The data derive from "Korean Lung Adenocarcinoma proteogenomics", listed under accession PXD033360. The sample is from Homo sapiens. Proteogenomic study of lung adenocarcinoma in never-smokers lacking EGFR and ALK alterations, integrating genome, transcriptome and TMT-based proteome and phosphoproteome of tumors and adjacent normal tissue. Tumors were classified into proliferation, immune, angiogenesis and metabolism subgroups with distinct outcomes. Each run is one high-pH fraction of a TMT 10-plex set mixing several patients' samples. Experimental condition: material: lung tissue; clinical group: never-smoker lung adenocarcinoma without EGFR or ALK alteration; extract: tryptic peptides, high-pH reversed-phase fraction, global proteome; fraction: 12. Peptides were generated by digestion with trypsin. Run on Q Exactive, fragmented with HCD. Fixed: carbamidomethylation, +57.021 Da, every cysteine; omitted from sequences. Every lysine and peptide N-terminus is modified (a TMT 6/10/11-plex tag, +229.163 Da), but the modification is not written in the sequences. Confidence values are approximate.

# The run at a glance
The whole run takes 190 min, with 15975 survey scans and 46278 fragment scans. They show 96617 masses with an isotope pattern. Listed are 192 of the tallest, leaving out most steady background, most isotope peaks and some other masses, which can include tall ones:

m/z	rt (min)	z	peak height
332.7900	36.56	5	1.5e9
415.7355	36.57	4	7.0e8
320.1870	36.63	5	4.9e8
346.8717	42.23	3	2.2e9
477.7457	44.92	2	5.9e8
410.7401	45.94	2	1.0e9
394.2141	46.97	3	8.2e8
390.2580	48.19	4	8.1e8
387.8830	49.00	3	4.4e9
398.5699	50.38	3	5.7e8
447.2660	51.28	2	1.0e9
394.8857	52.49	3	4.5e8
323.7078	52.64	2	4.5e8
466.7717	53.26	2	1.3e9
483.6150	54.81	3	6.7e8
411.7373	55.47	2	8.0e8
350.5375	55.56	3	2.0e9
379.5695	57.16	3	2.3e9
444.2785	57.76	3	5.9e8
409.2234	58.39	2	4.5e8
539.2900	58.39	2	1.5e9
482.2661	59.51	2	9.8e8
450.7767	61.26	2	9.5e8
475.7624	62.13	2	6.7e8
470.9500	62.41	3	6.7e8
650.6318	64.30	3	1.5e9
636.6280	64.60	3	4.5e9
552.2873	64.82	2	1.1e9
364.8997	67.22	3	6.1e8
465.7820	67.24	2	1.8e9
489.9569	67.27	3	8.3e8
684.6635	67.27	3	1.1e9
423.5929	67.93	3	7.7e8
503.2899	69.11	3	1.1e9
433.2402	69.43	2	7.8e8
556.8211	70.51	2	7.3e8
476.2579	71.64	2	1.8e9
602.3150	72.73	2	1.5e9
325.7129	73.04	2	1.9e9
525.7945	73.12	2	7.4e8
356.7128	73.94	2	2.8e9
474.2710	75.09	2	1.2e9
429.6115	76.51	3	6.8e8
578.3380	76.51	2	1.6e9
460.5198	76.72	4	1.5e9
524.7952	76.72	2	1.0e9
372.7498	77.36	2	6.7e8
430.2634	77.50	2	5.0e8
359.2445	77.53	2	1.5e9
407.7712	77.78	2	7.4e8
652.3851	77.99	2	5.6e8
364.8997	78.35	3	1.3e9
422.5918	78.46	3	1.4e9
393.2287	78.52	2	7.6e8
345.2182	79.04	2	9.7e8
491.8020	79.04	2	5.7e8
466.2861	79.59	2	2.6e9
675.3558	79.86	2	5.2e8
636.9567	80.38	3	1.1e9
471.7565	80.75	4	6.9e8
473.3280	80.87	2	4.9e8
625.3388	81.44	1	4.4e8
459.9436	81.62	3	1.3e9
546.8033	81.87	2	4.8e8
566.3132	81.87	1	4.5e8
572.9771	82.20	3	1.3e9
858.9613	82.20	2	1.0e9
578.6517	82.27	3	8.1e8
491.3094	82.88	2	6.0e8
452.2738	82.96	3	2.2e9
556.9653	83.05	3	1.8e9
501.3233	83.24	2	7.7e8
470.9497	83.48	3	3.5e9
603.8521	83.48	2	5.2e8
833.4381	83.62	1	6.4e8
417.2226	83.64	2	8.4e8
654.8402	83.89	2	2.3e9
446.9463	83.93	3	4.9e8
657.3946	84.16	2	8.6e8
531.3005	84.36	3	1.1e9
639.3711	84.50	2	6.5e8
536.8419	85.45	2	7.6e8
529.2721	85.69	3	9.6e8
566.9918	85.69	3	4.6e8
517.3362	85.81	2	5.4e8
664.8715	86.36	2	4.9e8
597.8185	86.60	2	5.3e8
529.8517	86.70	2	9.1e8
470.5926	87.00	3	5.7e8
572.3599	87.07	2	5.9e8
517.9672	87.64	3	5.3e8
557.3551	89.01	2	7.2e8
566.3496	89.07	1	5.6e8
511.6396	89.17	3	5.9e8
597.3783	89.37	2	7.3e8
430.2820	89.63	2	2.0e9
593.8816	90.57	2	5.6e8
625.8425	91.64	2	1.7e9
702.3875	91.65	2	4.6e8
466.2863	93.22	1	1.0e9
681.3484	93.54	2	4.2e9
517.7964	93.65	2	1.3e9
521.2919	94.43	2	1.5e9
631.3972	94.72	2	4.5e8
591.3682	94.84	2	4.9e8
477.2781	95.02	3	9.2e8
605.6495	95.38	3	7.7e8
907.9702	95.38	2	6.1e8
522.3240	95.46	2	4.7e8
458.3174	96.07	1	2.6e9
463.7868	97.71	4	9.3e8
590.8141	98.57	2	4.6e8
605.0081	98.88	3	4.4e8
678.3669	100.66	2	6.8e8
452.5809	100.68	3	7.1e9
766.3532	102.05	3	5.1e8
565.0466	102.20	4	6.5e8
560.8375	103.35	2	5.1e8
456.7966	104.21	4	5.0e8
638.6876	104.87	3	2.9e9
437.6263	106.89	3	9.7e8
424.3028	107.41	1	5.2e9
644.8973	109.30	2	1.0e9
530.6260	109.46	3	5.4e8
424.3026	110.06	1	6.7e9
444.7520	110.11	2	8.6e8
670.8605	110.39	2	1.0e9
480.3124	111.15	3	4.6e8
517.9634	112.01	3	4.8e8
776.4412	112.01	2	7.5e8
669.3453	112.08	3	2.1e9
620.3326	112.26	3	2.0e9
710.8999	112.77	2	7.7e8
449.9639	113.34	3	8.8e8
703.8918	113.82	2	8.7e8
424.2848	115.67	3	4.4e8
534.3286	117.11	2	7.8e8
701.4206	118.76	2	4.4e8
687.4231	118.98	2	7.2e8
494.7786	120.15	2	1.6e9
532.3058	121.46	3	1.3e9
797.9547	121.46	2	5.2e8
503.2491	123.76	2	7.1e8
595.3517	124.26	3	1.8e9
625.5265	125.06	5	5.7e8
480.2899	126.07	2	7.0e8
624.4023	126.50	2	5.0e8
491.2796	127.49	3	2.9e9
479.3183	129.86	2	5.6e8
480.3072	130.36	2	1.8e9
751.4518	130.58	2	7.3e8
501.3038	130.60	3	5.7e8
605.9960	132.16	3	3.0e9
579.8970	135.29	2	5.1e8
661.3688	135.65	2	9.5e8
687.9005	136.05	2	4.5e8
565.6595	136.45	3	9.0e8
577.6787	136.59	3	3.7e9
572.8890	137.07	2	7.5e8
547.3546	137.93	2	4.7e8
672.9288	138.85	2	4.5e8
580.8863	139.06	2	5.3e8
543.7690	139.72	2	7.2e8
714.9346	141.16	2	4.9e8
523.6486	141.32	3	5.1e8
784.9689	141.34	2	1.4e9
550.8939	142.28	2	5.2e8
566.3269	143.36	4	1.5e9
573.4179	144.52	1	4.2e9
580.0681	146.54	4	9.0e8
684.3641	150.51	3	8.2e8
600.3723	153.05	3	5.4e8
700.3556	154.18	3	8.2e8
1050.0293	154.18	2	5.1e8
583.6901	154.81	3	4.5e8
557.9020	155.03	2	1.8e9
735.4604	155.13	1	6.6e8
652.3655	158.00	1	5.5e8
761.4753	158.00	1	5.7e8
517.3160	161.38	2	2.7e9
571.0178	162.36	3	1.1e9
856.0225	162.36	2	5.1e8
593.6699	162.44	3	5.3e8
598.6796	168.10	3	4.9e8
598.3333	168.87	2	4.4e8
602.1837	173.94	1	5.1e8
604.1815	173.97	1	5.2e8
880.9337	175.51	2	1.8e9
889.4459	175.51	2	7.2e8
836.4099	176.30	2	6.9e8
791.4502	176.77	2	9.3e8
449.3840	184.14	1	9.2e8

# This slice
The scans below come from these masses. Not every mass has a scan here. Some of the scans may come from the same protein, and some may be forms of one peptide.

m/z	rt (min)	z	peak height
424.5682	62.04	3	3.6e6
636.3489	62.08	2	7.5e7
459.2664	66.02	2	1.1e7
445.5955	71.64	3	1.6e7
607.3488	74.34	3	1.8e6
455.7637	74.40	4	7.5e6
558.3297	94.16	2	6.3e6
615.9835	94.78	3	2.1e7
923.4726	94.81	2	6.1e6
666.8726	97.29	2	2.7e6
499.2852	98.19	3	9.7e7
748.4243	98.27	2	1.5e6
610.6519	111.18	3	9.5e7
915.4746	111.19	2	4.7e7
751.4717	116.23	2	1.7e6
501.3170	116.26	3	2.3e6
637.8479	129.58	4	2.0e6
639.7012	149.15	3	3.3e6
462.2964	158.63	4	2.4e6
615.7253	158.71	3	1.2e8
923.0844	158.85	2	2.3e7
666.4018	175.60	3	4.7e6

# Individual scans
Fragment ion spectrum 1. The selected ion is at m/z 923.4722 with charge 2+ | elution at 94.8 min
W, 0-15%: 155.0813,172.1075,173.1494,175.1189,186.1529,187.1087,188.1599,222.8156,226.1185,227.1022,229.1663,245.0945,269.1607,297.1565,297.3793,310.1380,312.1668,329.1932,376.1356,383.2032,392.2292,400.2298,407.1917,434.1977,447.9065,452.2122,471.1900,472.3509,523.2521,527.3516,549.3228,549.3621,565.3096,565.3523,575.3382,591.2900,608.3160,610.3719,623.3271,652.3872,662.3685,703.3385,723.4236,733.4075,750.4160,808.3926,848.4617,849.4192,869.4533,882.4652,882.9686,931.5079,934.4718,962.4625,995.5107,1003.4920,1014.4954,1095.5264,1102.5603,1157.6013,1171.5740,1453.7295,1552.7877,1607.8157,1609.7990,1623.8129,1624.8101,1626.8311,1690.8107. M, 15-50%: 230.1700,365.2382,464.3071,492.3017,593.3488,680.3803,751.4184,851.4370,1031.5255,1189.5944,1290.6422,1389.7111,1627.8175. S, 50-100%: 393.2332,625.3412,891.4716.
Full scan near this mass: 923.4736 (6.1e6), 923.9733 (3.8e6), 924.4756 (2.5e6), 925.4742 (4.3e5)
Sequences that fit: {"YVTSAPM(ox)PEPQAPGR": "confident, 99%"}
Source protein: Immunoglobulin heavy constant mu (IGHM, P01871) (or a close relative)
Interpreted peaks: 155.0813: int PG; 175.1189: y1; 226.1185: int PQ; 227.1022: int PE; 230.1700: intact tag; 245.0945: int PM(ox); 297.1565: int PQA; 312.1668: y3-NH3; 329.1932: y3; 365.2382: a1; 383.2032: y4-NH3; 393.2332: b1; 400.2298: y4; 452.2122: int PEPQ; 464.3071: a2; 471.1900: int PM(ox)PE; 492.3017: b2; 523.2521: int PEPQA; 565.3523: a3; 575.3382: b3-H2O; 593.3488: b3; 608.3160: y6-NH3; 625.3412: y6; 652.3872: a4; 662.3685: b4-H2O; 680.3803: b4; 723.4236: a5; 733.4075: b5-H2O; 751.4184: b5; 851.4370: y8; 891.4716: p-CH4SO++; 931.5079: b7-CH4SO; 934.4718: y9-CH4SO; 995.5107: b7; 1031.5255: y10-CH4SO; 1095.5264: y10; 1102.5603: y11-CH4SO; 1157.6013: b9-CH4SO; 1189.5944: y12-CH4SO; 1290.6422: y13-CH4SO; 1389.7111: y14-CH4SO; 1607.8157: b14-CH4SO

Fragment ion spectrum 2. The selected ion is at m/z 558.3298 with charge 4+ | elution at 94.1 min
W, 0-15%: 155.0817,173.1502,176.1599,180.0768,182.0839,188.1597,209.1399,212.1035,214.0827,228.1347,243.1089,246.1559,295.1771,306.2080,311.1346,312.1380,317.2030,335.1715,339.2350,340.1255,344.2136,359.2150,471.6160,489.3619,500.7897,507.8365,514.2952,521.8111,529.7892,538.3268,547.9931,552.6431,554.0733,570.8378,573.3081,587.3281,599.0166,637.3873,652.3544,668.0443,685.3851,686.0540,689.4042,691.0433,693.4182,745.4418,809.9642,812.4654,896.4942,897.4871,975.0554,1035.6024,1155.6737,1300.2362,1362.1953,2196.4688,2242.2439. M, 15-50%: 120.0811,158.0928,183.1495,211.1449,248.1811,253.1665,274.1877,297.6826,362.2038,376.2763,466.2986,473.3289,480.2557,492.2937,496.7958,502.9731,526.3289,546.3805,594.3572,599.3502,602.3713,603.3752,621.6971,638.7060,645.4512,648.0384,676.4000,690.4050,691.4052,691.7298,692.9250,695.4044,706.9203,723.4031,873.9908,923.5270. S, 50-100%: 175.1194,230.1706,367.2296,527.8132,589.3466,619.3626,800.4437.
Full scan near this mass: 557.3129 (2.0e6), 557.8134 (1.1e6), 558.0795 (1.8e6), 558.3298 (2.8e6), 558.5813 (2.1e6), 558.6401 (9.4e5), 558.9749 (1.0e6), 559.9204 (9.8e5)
Sequences that fit: {"HVQELRPIARPNPGFLR as its M+1 isotope": "confident, 99%"}
Source protein: Protein phosphatase Slingshot homolog 3 (SSH3, Q8TE77)
Interpreted peaks: 120.0811: imm. F; 155.0817: int PG; 158.0928: y1-NH3; 175.1194: y1; 183.1495: int PI-CO; 211.1449: int PI; 212.1035: int PN; 228.1347: int VQ; 230.1706: intact tag; 295.1771: y5++; 297.6826: b3++; 339.2350: a1; 362.2038: b4++; 367.2296: b1; 466.2986: b2; 492.2937: y4; 496.7958: b6++; 502.9731: y13+++; 514.2952: y9++; 570.8378: y10++; 589.3466: y5; 594.3572: b3; 599.0166: b14+++; 599.3502: b14+++ 13C; 619.3626: y11++; 621.6971: y16+++; 637.3873: b9++; 648.0384: b15+++; 695.4044: a4; 706.9203: b10-NH3++; 723.4031: b4; 745.4418: y13-NH3++; 800.4437: y7; 809.9642: y14-NH3++; 812.4654: b12-NH3++; 873.9908: y15-NH3++; 923.5270: y16-NH3++

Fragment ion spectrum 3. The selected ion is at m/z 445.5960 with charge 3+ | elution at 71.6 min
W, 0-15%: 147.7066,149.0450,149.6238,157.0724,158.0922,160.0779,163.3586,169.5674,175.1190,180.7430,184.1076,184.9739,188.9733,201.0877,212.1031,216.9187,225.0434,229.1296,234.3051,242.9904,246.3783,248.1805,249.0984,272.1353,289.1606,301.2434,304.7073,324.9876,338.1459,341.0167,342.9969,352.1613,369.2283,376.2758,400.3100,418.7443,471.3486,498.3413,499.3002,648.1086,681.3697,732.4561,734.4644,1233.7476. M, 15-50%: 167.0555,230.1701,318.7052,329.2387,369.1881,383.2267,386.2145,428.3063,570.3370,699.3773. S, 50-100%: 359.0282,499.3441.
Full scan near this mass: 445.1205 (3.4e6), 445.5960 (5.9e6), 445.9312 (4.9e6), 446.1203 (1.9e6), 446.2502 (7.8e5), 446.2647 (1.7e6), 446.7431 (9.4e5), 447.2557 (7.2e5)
Sequences that fit: {"VVAHEALPNR": "confident, 99%"}
Source protein: Immunoglobulin heavy constant mu (IGHM, P01871) (or a close relative)
Interpreted peaks: 158.0922: y1-NH3; 175.1190: y1; 184.1076: int PN-CO; 201.0877: int EA; 212.1031: int PN; 230.1701: intact tag; 272.1353: y2-NH3; 289.1606: y2; 301.2434: a1; 318.7052: b4++; 329.2387: b1; 338.1459: int AHE; 369.1881: y3-NH3; 383.2267: b5++; 386.2145: y3; 400.3100: a2; 418.7443: b6++; 428.3063: b2; 471.3486: a3; 499.3002: y4; 499.3441: b3; 570.3370: y5; 681.3697: y6-H2O; 699.3773: y6

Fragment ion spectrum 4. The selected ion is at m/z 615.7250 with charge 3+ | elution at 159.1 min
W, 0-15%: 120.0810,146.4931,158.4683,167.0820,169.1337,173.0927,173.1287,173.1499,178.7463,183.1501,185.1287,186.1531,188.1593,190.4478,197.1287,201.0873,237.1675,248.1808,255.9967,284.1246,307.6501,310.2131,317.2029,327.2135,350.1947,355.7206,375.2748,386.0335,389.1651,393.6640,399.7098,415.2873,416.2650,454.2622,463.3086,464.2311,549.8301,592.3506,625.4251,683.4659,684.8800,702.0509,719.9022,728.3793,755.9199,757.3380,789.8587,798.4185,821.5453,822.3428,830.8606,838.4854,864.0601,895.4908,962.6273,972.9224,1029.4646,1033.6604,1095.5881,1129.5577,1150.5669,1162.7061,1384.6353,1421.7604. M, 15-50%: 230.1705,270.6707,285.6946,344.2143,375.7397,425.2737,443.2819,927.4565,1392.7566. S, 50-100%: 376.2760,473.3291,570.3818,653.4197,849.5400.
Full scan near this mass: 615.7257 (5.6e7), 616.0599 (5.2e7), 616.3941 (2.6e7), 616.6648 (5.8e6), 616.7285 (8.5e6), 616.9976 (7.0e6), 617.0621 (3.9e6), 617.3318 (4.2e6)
Sequences that fit: {"NVPLPVIAELPPK": "confident, 99%"}
Source protein: Immunoglobulin heavy constant mu (IGHM, P01871) (or a close relative)
Interpreted peaks: 169.1337: int VP-CO; 173.0927: int AE-CO; 185.1287: int IA; 197.1287: int VP; 201.0873: int AE; 230.1705: intact tag; 237.1675: y2++; 285.6946: y3++; 310.2131: int VPL; 344.2143: b1; 376.2760: y1; 415.2873: a2; 425.2737: b2-H2O; 443.2819: b2; 473.3291: y2; 570.3818: y3; 625.4251: a4; 653.4197: b4; 683.4659: y4; 821.5453: a6; 849.5400: b6; 962.6273: b7; 1033.6604: b8; 1162.7061: b9

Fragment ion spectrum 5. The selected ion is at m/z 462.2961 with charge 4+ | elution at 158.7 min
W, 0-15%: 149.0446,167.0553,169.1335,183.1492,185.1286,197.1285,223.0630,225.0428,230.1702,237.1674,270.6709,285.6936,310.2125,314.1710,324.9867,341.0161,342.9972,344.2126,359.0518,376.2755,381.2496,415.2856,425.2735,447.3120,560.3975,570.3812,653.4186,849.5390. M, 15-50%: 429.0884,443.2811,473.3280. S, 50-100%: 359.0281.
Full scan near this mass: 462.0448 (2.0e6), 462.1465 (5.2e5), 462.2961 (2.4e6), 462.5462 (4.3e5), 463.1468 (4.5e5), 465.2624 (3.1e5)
Sequences that fit: {"NVPLPVIAELPPK as its M+1 isotope": "confident, 99%"}
Source protein: Immunoglobulin heavy constant mu (IGHM, P01871) (or a close relative)
Interpreted peaks: 230.1702: intact tag; 237.1674: y2++; 285.6936: y3++; 310.2125: int VPL; 314.1710: int IAE; 344.2126: b1; 376.2755: y1; 381.2496: int PVIA; 415.2856: a2; 425.2735: b2-H2O; 443.2811: b2; 473.3280: y2; 570.3812: y3; 653.4186: b4; 849.5390: b6

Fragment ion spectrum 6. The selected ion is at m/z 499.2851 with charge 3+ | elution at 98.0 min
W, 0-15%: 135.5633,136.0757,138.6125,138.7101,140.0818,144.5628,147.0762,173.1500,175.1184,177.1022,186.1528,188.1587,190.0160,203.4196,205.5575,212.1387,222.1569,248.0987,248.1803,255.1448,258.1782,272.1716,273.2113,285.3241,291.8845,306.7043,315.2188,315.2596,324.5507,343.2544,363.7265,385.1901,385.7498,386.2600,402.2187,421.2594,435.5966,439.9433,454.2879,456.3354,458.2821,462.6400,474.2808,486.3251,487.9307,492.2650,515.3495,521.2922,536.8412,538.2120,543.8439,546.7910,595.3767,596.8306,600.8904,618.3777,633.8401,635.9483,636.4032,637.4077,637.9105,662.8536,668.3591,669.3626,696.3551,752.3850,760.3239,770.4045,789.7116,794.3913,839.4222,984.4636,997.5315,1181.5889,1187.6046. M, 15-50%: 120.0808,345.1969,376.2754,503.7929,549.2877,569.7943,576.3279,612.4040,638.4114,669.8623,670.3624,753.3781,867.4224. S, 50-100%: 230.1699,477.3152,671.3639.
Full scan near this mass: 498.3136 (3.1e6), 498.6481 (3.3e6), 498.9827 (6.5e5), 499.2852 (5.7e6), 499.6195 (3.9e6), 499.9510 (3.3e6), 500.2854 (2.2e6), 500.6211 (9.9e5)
Sequences that fit: {"DGFFGNPRK": "confident, 99%"}
Source protein: Immunoglobulin heavy constant mu (IGHM, P01871) (or a close relative)
Interpreted peaks: 120.0808: imm. F; 230.1699: intact tag; 258.1782: y2-NH3++; 306.7043: y3-NH3++; 315.2188: y3++; 345.1969: b1; 363.7265: y4-NH3++; 376.2754: y1; 402.2187: b2; 474.2808: y6++; 515.3495: y2-NH3; 521.2922: a3; 549.2877: b3; 576.3279: y8++; 612.4040: y3-NH3; 668.3591: a4; 696.3551: b4; 753.3781: b5; 839.4222: a6; 867.4224: b6

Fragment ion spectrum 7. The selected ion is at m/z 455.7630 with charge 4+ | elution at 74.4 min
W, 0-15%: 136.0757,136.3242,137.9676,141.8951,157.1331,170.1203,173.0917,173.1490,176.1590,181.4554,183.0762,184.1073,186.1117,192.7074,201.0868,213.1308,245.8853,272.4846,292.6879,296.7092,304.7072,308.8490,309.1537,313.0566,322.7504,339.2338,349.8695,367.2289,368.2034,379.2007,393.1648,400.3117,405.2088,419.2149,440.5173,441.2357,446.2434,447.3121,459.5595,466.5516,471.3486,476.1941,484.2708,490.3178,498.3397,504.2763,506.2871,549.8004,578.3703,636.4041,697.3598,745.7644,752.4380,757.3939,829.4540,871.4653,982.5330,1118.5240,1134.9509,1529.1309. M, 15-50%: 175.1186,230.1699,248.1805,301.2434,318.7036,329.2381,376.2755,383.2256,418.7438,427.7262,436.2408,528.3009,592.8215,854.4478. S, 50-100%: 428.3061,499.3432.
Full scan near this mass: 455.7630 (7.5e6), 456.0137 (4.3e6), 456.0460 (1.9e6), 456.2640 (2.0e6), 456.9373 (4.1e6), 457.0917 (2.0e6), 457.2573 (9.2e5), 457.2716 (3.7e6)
Compared with scan 3, the neutral mass is about 485.26 Da heavier. Recurring here: scan 3's b1, b2, b3, b4++, b5++, b6++ and y1. Moved by the same mass: that scan's y3 to 871.4653 (y7 here).
Sequences that fit: {"VVAHEALPNRVTER": "confident, 99%"}
Source protein: Immunoglobulin heavy constant mu (IGHM, P01871) (or a close relative)
Interpreted peaks: 173.0917: int EA-CO; 175.1186: y1; 183.0762: int EA-H2O; 201.0868: int EA; 230.1699: intact tag; 301.2434: a1; 318.7036: b4++; 329.2381: b1; 368.2034: int PNR; 379.2007: y6-NH3++; 383.2256: b5++; 400.3117: a2; 405.2088: y3; 418.7438: b6++; 427.7262: y7-NH3++; 428.3061: b2; 436.2408: y7++; 441.2357: y11+++; 471.3486: a3; 484.2708: y8-NH3++; 499.3432: b3; 504.2763: y4; 528.3009: y9++; 592.8215: y10++; 636.4041: b4; 697.3598: int PNRVTE; 757.3939: y6-NH3; 854.4478: y7-NH3; 871.4653: y7

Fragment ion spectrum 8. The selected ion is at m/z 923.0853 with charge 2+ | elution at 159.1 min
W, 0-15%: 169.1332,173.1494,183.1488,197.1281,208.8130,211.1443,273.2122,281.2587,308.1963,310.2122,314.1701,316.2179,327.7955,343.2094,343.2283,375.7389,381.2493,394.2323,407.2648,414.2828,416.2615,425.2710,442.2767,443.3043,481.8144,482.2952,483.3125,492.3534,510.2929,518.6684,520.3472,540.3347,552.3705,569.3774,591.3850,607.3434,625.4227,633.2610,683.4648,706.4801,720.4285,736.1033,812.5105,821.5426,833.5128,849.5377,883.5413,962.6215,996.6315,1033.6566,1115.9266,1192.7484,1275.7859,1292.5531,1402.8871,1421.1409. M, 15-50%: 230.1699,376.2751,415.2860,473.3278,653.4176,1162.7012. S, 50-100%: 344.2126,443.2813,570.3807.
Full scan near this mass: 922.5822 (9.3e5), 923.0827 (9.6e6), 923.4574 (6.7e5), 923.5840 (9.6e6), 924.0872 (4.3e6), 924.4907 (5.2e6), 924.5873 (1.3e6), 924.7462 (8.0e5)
The same neutral mass as scan 4, at another charge and at about the same time. Shared peaks include that scan's b6, b7, b8, b9, y1, y2, y3 and y4.
Sequences that fit: {"NVPLPVIAELPPK": "confident, 99%"}
Source protein: Immunoglobulin heavy constant mu (IGHM, P01871) (or a close relative)
Interpreted peaks: 169.1332: int VP-CO; 183.1488: int PL-CO; 197.1281: int VP; 211.1443: int PL; 230.1699: intact tag; 308.1963: int PLP; 310.2122: int VPL; 314.1701: int IAE; 316.2179: a1; 344.2126: b1; 376.2751: y1; 381.2493: int PVIA; 407.2648: int VPLP; 415.2860: a2; 425.2710: b2-H2O; 442.2767: y6++; 443.2813: b2; 473.3278: y2; 510.2929: int PVIAE; 520.3472: int PLPVI; 540.3347: b3; 552.3705: y3-H2O; 570.3807: y3; 591.3850: int PLPVIA; 625.4227: a4; 653.4176: b4; 683.4648: y4; 812.5105: y5; 821.5426: a6; 849.5377: b6; 883.5413: y6; 962.6215: b7; 996.6315: y7; 1033.6566: b8; 1162.7012: b9; 1192.7484: y9; 1275.7859: b10; 1402.8871: y11

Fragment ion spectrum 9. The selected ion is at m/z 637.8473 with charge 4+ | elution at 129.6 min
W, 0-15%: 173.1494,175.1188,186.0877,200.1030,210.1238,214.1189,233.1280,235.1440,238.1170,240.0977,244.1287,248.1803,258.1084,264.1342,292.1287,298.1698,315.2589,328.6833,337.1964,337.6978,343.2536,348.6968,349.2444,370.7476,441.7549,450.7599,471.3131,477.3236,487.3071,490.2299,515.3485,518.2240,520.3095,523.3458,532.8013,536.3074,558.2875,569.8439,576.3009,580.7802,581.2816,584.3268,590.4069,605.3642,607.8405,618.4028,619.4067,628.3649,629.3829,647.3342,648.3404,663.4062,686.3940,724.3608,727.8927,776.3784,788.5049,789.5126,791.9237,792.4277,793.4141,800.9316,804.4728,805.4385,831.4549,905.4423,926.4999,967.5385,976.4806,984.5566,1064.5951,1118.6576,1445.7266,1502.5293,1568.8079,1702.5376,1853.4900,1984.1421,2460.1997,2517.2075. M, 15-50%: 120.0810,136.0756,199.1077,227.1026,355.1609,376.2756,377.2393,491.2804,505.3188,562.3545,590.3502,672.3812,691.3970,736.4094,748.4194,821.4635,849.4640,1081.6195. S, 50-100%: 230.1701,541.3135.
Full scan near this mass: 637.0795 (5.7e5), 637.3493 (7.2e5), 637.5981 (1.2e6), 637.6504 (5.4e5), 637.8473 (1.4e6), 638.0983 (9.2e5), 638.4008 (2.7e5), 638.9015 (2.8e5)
Sequences that fit: {"FNVTGTPEQYVPYSTTRK as its M+2 isotope": "confident, 99%"}
Source protein: NADH dehydrogenase [ubiquinone] 1 alpha subcomplex subunit 12 (NDUFA12, Q9UI09)
Interpreted peaks: 120.0810: imm. F; 136.0756: imm. Y; 199.1077: int TP; 214.1189: int NV; 227.1026: int PE; 230.1701: intact tag; 240.0977: int EQ-H2O; 258.1084: int EQ; 264.1342: int QY-CO; 292.1287: int QY; 349.2444: a1; 355.1609: int PEQ; 376.2756: y1; 377.2393: b1; 491.2804: b2; 515.3485: y2-NH3; 518.2240: int PEQY; 532.8013: y7-NH3++; 541.3135: y7++; 562.3545: a3; 590.3502: b3; 663.4062: a4; 672.3812: y9++; 691.3970: b4; 727.8927: y10-NH3++; 736.4094: y10++; 748.4194: b5; 791.9237: y11-H2O++; 792.4277: y11-H2O++ 13C; 800.9316: y11++; 804.4728: y5-NH3; 831.4549: b6-H2O; 849.4640: b6; 967.5385: y6-NH3; 1064.5951: y7-NH3; 1081.6195: y7

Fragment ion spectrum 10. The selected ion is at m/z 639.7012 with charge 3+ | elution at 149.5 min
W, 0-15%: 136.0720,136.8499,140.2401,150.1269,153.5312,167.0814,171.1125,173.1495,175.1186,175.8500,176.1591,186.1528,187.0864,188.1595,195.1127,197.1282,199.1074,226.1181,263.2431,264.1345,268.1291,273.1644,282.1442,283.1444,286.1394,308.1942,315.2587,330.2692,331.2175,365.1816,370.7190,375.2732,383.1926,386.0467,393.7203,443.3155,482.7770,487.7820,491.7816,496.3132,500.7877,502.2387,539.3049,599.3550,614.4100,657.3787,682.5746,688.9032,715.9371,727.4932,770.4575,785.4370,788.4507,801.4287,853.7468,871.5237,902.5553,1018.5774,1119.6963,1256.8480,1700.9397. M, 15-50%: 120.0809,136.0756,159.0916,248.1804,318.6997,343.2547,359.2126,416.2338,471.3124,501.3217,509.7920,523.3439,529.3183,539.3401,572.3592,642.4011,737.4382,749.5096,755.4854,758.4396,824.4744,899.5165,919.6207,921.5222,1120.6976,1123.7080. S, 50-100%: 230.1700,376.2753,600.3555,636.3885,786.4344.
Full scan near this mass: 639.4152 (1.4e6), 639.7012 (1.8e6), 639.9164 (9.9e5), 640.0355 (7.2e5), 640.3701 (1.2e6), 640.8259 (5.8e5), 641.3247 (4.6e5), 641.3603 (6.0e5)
Sequences that fit: {"IQEWIPPSTPYK": "confident, 99%"}
Source protein: NADH dehydrogenase [ubiquinone] 1 alpha subcomplex subunit 12 (NDUFA12, Q9UI09)
Interpreted peaks: 136.0756: imm. Y; 159.0916: imm. W; 171.1125: int TP-CO; 195.1127: int PP; 199.1074: int TP; 230.1700: intact tag; 264.1345: int PPS-H2O; 268.1291: int PST-H2O; 282.1442: int PPS; 286.1394: int PST; 308.1942: int IPP; 315.2587: a1; 318.6997: y3++; 343.2547: b1; 376.2753: y1; 383.1926: int PPST; 443.3155: a2; 471.3124: b2; 500.7877: y7-H2O++; 509.7920: y7++; 539.3401: y2; 572.3592: a3; 600.3555: b3; 636.3885: y3; 737.4382: y4; 758.4396: a4; 786.4344: b4; 824.4744: y5; 871.5237: a5; 899.5165: b5; 921.5222: y6; 1018.5774: y7

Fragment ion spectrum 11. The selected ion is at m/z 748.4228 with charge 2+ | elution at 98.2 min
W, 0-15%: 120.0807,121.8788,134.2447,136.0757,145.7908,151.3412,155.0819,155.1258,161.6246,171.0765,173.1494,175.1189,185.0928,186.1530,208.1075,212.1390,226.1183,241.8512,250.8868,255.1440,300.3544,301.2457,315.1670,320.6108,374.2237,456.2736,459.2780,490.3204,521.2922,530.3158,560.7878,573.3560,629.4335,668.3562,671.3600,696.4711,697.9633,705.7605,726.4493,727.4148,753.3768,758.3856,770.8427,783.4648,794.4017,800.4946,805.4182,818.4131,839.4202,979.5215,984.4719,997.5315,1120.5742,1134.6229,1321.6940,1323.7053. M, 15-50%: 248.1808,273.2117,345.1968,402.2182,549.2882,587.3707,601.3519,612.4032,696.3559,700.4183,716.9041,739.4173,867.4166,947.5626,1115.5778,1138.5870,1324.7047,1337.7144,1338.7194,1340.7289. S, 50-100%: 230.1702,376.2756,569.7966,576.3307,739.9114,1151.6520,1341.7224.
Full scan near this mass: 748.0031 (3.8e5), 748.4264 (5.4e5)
The same neutral mass as scan 6, in a different charge state and at about the same time. The peaks in common include that scan's b1, b2, b3, b4, b5, b6, y1 and y8++.
Sequences that fit: {"DGFFGNPRK": "confident, 99%"}
Source protein: Immunoglobulin heavy constant mu (IGHM, P01871) (or a close relative)
Interpreted peaks: 120.0807: imm. F; 230.1702: intact tag; 345.1968: b1; 374.2237: a2; 376.2756: y1; 402.2182: b2; 521.2922: a3; 549.2882: b3; 560.7878: b8++; 576.3307: y8++; 612.4032: y3-NH3; 629.4335: y3; 668.3562: a4; 696.3559: b4; 726.4493: y4-NH3; 739.4173: p-H2O++; 739.9114: p-NH3++; 753.3768: b5; 783.4648: y5-NH3; 800.4946: y5; 839.4202: a6; 867.4166: b6; 947.5626: y6; 1120.5742: b8; 1134.6229: y8-NH3; 1151.6520: y8

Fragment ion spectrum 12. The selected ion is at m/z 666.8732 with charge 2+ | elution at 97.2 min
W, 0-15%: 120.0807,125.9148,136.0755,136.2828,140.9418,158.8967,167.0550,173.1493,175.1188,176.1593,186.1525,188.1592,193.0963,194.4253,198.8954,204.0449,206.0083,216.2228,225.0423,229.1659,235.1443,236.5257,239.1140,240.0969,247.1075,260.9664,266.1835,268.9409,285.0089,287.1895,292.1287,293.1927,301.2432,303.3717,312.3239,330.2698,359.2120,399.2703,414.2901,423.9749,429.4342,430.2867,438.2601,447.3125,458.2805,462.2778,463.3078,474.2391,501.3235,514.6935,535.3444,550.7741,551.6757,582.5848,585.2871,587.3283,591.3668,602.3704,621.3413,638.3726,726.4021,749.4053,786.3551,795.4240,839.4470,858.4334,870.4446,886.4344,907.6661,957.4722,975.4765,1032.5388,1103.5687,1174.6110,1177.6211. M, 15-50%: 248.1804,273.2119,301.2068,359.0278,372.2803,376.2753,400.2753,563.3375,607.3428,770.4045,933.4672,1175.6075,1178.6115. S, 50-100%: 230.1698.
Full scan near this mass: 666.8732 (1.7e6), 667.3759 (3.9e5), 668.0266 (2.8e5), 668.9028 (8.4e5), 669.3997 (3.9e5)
Sequences that fit: {"AVYYCAK": "confident, 99%"}
Source protein: Immunoglobulin heavy variable 3-30-5 (IGHV3-30-5, P0DP03) (or a close relative)
Interpreted peaks: 136.0755: imm. Y; 230.1698: intact tag; 273.2119: a1; 301.2068: b1; 372.2803: a2; 376.2753: y1; 400.2753: b2; 430.2867: y2-NH3; 447.3125: y2; 535.3444: a3; 563.3375: b3; 607.3428: y3; 726.4021: b4; 770.4045: y4; 858.4334: a5; 886.4344: b5; 933.4672: y5; 957.4722: b6; 1032.5388: y6

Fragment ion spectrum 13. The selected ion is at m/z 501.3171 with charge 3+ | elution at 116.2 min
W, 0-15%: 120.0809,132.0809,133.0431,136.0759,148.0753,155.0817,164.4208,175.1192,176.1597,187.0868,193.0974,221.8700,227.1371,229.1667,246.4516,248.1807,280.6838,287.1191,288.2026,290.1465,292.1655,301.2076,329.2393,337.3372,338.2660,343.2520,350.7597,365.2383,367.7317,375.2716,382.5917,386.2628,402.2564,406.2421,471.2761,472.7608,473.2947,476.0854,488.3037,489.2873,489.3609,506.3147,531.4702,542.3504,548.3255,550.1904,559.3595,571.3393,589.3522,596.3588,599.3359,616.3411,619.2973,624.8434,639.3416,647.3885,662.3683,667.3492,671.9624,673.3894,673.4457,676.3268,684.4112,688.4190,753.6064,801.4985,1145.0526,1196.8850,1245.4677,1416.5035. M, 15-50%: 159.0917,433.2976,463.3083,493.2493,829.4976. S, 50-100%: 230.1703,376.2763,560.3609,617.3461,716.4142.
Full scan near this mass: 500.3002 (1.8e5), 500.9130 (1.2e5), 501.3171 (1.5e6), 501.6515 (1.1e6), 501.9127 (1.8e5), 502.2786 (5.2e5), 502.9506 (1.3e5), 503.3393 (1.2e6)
Sequences that fit: {"ATSQVLLPSK": "confident, 99%"}
Source protein: Immunoglobulin heavy constant mu (IGHM, P01871) (or a close relative)
Interpreted peaks: 230.1703: intact tag; 280.6838: y3++; 301.2076: b1; 376.2763: y1; 402.2564: b2; 463.3083: y2; 471.2761: b3-H2O; 489.2873: b3; 542.3504: y3-H2O; 560.3609: y3; 589.3522: a4; 599.3359: b4-H2O; 617.3461: b4; 673.4457: y4; 688.4190: a5; 716.4142: b5; 801.4985: a6; 829.4976: b6

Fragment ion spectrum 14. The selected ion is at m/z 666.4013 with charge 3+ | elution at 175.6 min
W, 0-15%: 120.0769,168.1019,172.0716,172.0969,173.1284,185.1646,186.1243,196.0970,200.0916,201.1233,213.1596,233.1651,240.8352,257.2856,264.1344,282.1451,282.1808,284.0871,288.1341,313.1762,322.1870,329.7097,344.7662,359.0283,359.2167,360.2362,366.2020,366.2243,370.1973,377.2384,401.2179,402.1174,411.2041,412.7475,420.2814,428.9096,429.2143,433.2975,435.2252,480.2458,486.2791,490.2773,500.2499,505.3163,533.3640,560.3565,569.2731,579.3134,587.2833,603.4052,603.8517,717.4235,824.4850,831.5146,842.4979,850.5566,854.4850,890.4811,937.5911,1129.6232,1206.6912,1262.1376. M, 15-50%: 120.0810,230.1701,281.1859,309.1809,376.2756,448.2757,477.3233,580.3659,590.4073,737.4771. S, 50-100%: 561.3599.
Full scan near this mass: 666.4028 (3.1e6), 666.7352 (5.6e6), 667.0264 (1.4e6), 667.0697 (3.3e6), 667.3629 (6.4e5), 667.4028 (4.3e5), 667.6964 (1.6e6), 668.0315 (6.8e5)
Sequences that fit: {"FAIPPSFASIFLTK": "confident, 99%"}
Source protein: Immunoglobulin heavy constant mu (IGHM, P01871) (or a close relative)
Interpreted peaks: 120.0810: imm. F; 173.1284: int SI-CO; 201.1233: int SI; 230.1701: intact tag; 264.1344: int PPS-H2O; 282.1451: int PPS; 282.1808: int AIP; 360.2362: y4-H2O++; 376.2756: y1; 377.2384: b1; 420.2814: a2; 429.2143: int PPSF; 448.2757: b2; 477.3233: y2; 500.2499: int PPSFA; 533.3640: a3; 561.3599: b3; 587.2833: int PPSFAS; 590.4073: y3; 737.4771: y4; 824.4850: b6-H2O; 842.4979: b6; 850.5566: y5; 937.5911: y6; 1129.6232: b9-H2O

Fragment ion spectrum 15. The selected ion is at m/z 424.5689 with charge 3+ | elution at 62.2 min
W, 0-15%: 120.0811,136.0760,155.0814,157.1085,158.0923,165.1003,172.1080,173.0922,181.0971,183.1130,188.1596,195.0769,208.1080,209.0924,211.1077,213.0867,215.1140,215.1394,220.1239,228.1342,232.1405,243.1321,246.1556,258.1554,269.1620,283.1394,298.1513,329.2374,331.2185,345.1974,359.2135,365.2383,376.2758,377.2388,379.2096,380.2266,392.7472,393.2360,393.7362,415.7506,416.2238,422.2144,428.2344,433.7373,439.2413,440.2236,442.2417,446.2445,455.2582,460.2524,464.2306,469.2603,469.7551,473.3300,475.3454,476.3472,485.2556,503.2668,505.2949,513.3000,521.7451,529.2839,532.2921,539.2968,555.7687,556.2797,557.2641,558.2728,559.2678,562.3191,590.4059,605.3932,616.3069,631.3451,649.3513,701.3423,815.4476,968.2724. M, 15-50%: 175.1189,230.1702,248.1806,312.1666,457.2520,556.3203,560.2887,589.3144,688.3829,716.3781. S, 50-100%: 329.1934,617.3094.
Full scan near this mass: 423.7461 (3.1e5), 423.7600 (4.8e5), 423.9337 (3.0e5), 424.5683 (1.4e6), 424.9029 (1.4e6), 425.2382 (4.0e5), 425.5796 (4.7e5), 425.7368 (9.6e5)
Sequences that fit: {"ESGGGVVQPGR": "confident, 99%"}
Source protein: Immunoglobulin heavy variable 3-30-5 (IGHV3-30-5, P0DP03) (or a close relative)
Interpreted peaks: 155.0814: int PG; 157.1085: y1-H2O; 158.0923: y1-NH3; 165.1003: y3++; 175.1189: y1; 215.1140: y2-NH3; 228.1342: int VQ; 230.1702: intact tag; 232.1405: y2; 283.1394: int QPG; 312.1666: y3-NH3; 329.1934: y3; 331.2185: a1; 359.2135: b1; 428.2344: b2-H2O; 439.2413: y4-H2O; 440.2236: y4-NH3; 446.2445: b2; 457.2520: y4; 485.2556: b3-H2O; 503.2668: b3; 532.2921: a4; 539.2968: y5-NH3; 556.3203: y5; 560.2887: b4; 589.3144: a5; 617.3094: b5; 688.3829: a6; 716.3781: b6; 815.4476: b7

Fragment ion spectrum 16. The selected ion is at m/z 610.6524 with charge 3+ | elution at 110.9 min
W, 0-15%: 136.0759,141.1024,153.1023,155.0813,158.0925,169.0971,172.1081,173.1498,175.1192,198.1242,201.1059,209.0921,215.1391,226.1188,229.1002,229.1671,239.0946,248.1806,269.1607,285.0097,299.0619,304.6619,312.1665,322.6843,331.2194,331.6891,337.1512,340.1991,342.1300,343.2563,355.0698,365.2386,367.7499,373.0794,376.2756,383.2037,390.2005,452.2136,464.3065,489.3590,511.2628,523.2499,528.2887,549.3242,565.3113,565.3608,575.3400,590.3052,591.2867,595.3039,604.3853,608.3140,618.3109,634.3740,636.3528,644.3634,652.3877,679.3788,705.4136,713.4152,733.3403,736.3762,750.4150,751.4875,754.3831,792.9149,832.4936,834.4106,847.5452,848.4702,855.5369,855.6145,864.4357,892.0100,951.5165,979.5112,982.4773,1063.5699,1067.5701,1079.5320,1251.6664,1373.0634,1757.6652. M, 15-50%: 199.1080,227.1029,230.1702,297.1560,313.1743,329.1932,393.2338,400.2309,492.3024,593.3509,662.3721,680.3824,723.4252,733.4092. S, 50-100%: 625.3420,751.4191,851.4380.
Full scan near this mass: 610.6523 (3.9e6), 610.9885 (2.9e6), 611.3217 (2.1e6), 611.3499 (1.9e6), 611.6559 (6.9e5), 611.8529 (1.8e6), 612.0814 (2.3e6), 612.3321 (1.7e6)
Against scan 1, the neutral mass is about 15.99 Da lighter. The peaks in common include scan 1's b3, b4, b5, y1, y3, y4, y6 and y8. Shifted by that mass: that scan's b7 to 979.5112, y10 to 1079.5320.
Sequences that fit: {"YVTSAPMPEPQAPGR": "confident, 99%"}
Source protein: Immunoglobulin heavy constant mu (IGHM, P01871) (or a close relative)
Interpreted peaks: 136.0759: imm. Y; 141.1024: int AP-CO; 155.0813: int PG; 158.0925: y1-NH3; 169.0971: int AP; 175.1192: y1; 198.1242: int PQ-CO; 199.1080: int PE-CO; 201.1059: int PM-CO; 209.0921: int PE-H2O; 226.1188: int PQ; 227.1029: int PE; 229.1002: int PM; 230.1702: intact tag; 297.1560: int PQA; 304.6619: y6-NH3++; 312.1665: y3-NH3; 313.1743: y6++; 329.1932: y3; 365.2386: a1; 383.2037: y4-NH3; 393.2338: b1; 400.2309: y4; 452.2136: int PEPQ; 464.3065: a2; 492.3024: b2; 511.2628: y5-NH3; 523.2499: int PEPQA; 528.2887: y5; 565.3608: a3; 575.3400: b3-H2O; 593.3509: b3; 608.3140: y6-NH3; 625.3420: y6; 652.3877: a4; 662.3721: b4-H2O; 680.3824: b4; 723.4252: a5; 733.4092: b5-H2O; 736.3762: y7-H2O; 751.4191: b5; 754.3831: y7; 834.4106: y8-NH3; 848.4702: b6; 851.4380: y8; 951.5165: a7; 979.5112: b7; 982.4773: y9; 1079.5320: y10

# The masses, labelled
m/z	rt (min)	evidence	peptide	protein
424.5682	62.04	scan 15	ESGGGVVQPGR	IGHV3-30-5 (or a close relative)
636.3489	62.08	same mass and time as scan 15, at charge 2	ESGGGVVQPGR	IGHV3-30-5 (or a close relative)
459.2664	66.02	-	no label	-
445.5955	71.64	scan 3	VVAHEALPNR	IGHM (or a close relative)
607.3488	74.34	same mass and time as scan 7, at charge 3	VVAHEALPNRVTER	IGHM (or a close relative)
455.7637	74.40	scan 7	VVAHEALPNRVTER	IGHM (or a close relative)
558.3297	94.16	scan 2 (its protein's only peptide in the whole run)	HVQELRPIARPNPGFLR as its M+1 isotope	SSH3 (rests on one peptide)
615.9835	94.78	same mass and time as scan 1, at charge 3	YVTSAPM(ox)PEPQAPGR	IGHM (or a close relative)
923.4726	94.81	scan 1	YVTSAPM(ox)PEPQAPGR	IGHM (or a close relative)
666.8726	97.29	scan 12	AVYYCAK	IGHV3-30-5 (or a close relative)
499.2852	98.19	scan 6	DGFFGNPRK	IGHM (or a close relative)
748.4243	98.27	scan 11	DGFFGNPRK	IGHM (or a close relative)
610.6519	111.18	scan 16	YVTSAPMPEPQAPGR	IGHM (or a close relative)
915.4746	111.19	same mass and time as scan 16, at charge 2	YVTSAPMPEPQAPGR	IGHM (or a close relative)
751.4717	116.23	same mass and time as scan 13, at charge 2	ATSQVLLPSK	IGHM (or a close relative)
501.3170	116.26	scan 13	ATSQVLLPSK	IGHM (or a close relative)
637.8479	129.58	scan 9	FNVTGTPEQYVPYSTTRK as its M+2 isotope	NDUFA12
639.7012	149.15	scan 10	IQEWIPPSTPYK	NDUFA12
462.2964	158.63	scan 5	NVPLPVIAELPPK as its M+1 isotope	IGHM (or a close relative)
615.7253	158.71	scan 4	NVPLPVIAELPPK	IGHM (or a close relative)
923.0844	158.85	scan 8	NVPLPVIAELPPK	IGHM (or a close relative)
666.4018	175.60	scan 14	FAIPPSFASIFLTK	IGHM (or a close relative)

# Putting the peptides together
- Scans 1, 3, 4, 5, 6, 7, 8, 11, 13, 14 and 16: 7 peptides of Immunoglobulin heavy constant mu (IGHM, P01871). These scans cover residues 67-76, 100-112, 121-129, 225-238, 377-391 and 414-427 of its 474 residues. Each could also come from a close relative.
- Scans 9 and 10: 2 peptides of NADH dehydrogenase [ubiquinone] 1 alpha subcomplex subunit 12 (NDUFA12, Q9UI09). These scans cover residues 115-132 and 134-145 of its 145 residues.
- Scans 12 and 15: 2 peptides of Immunoglobulin heavy variable 3-30-5 (IGHV3-30-5, P0DP03). These scans cover residues 25-35 and 111-117 of its 117 residues. Each could also come from a close relative.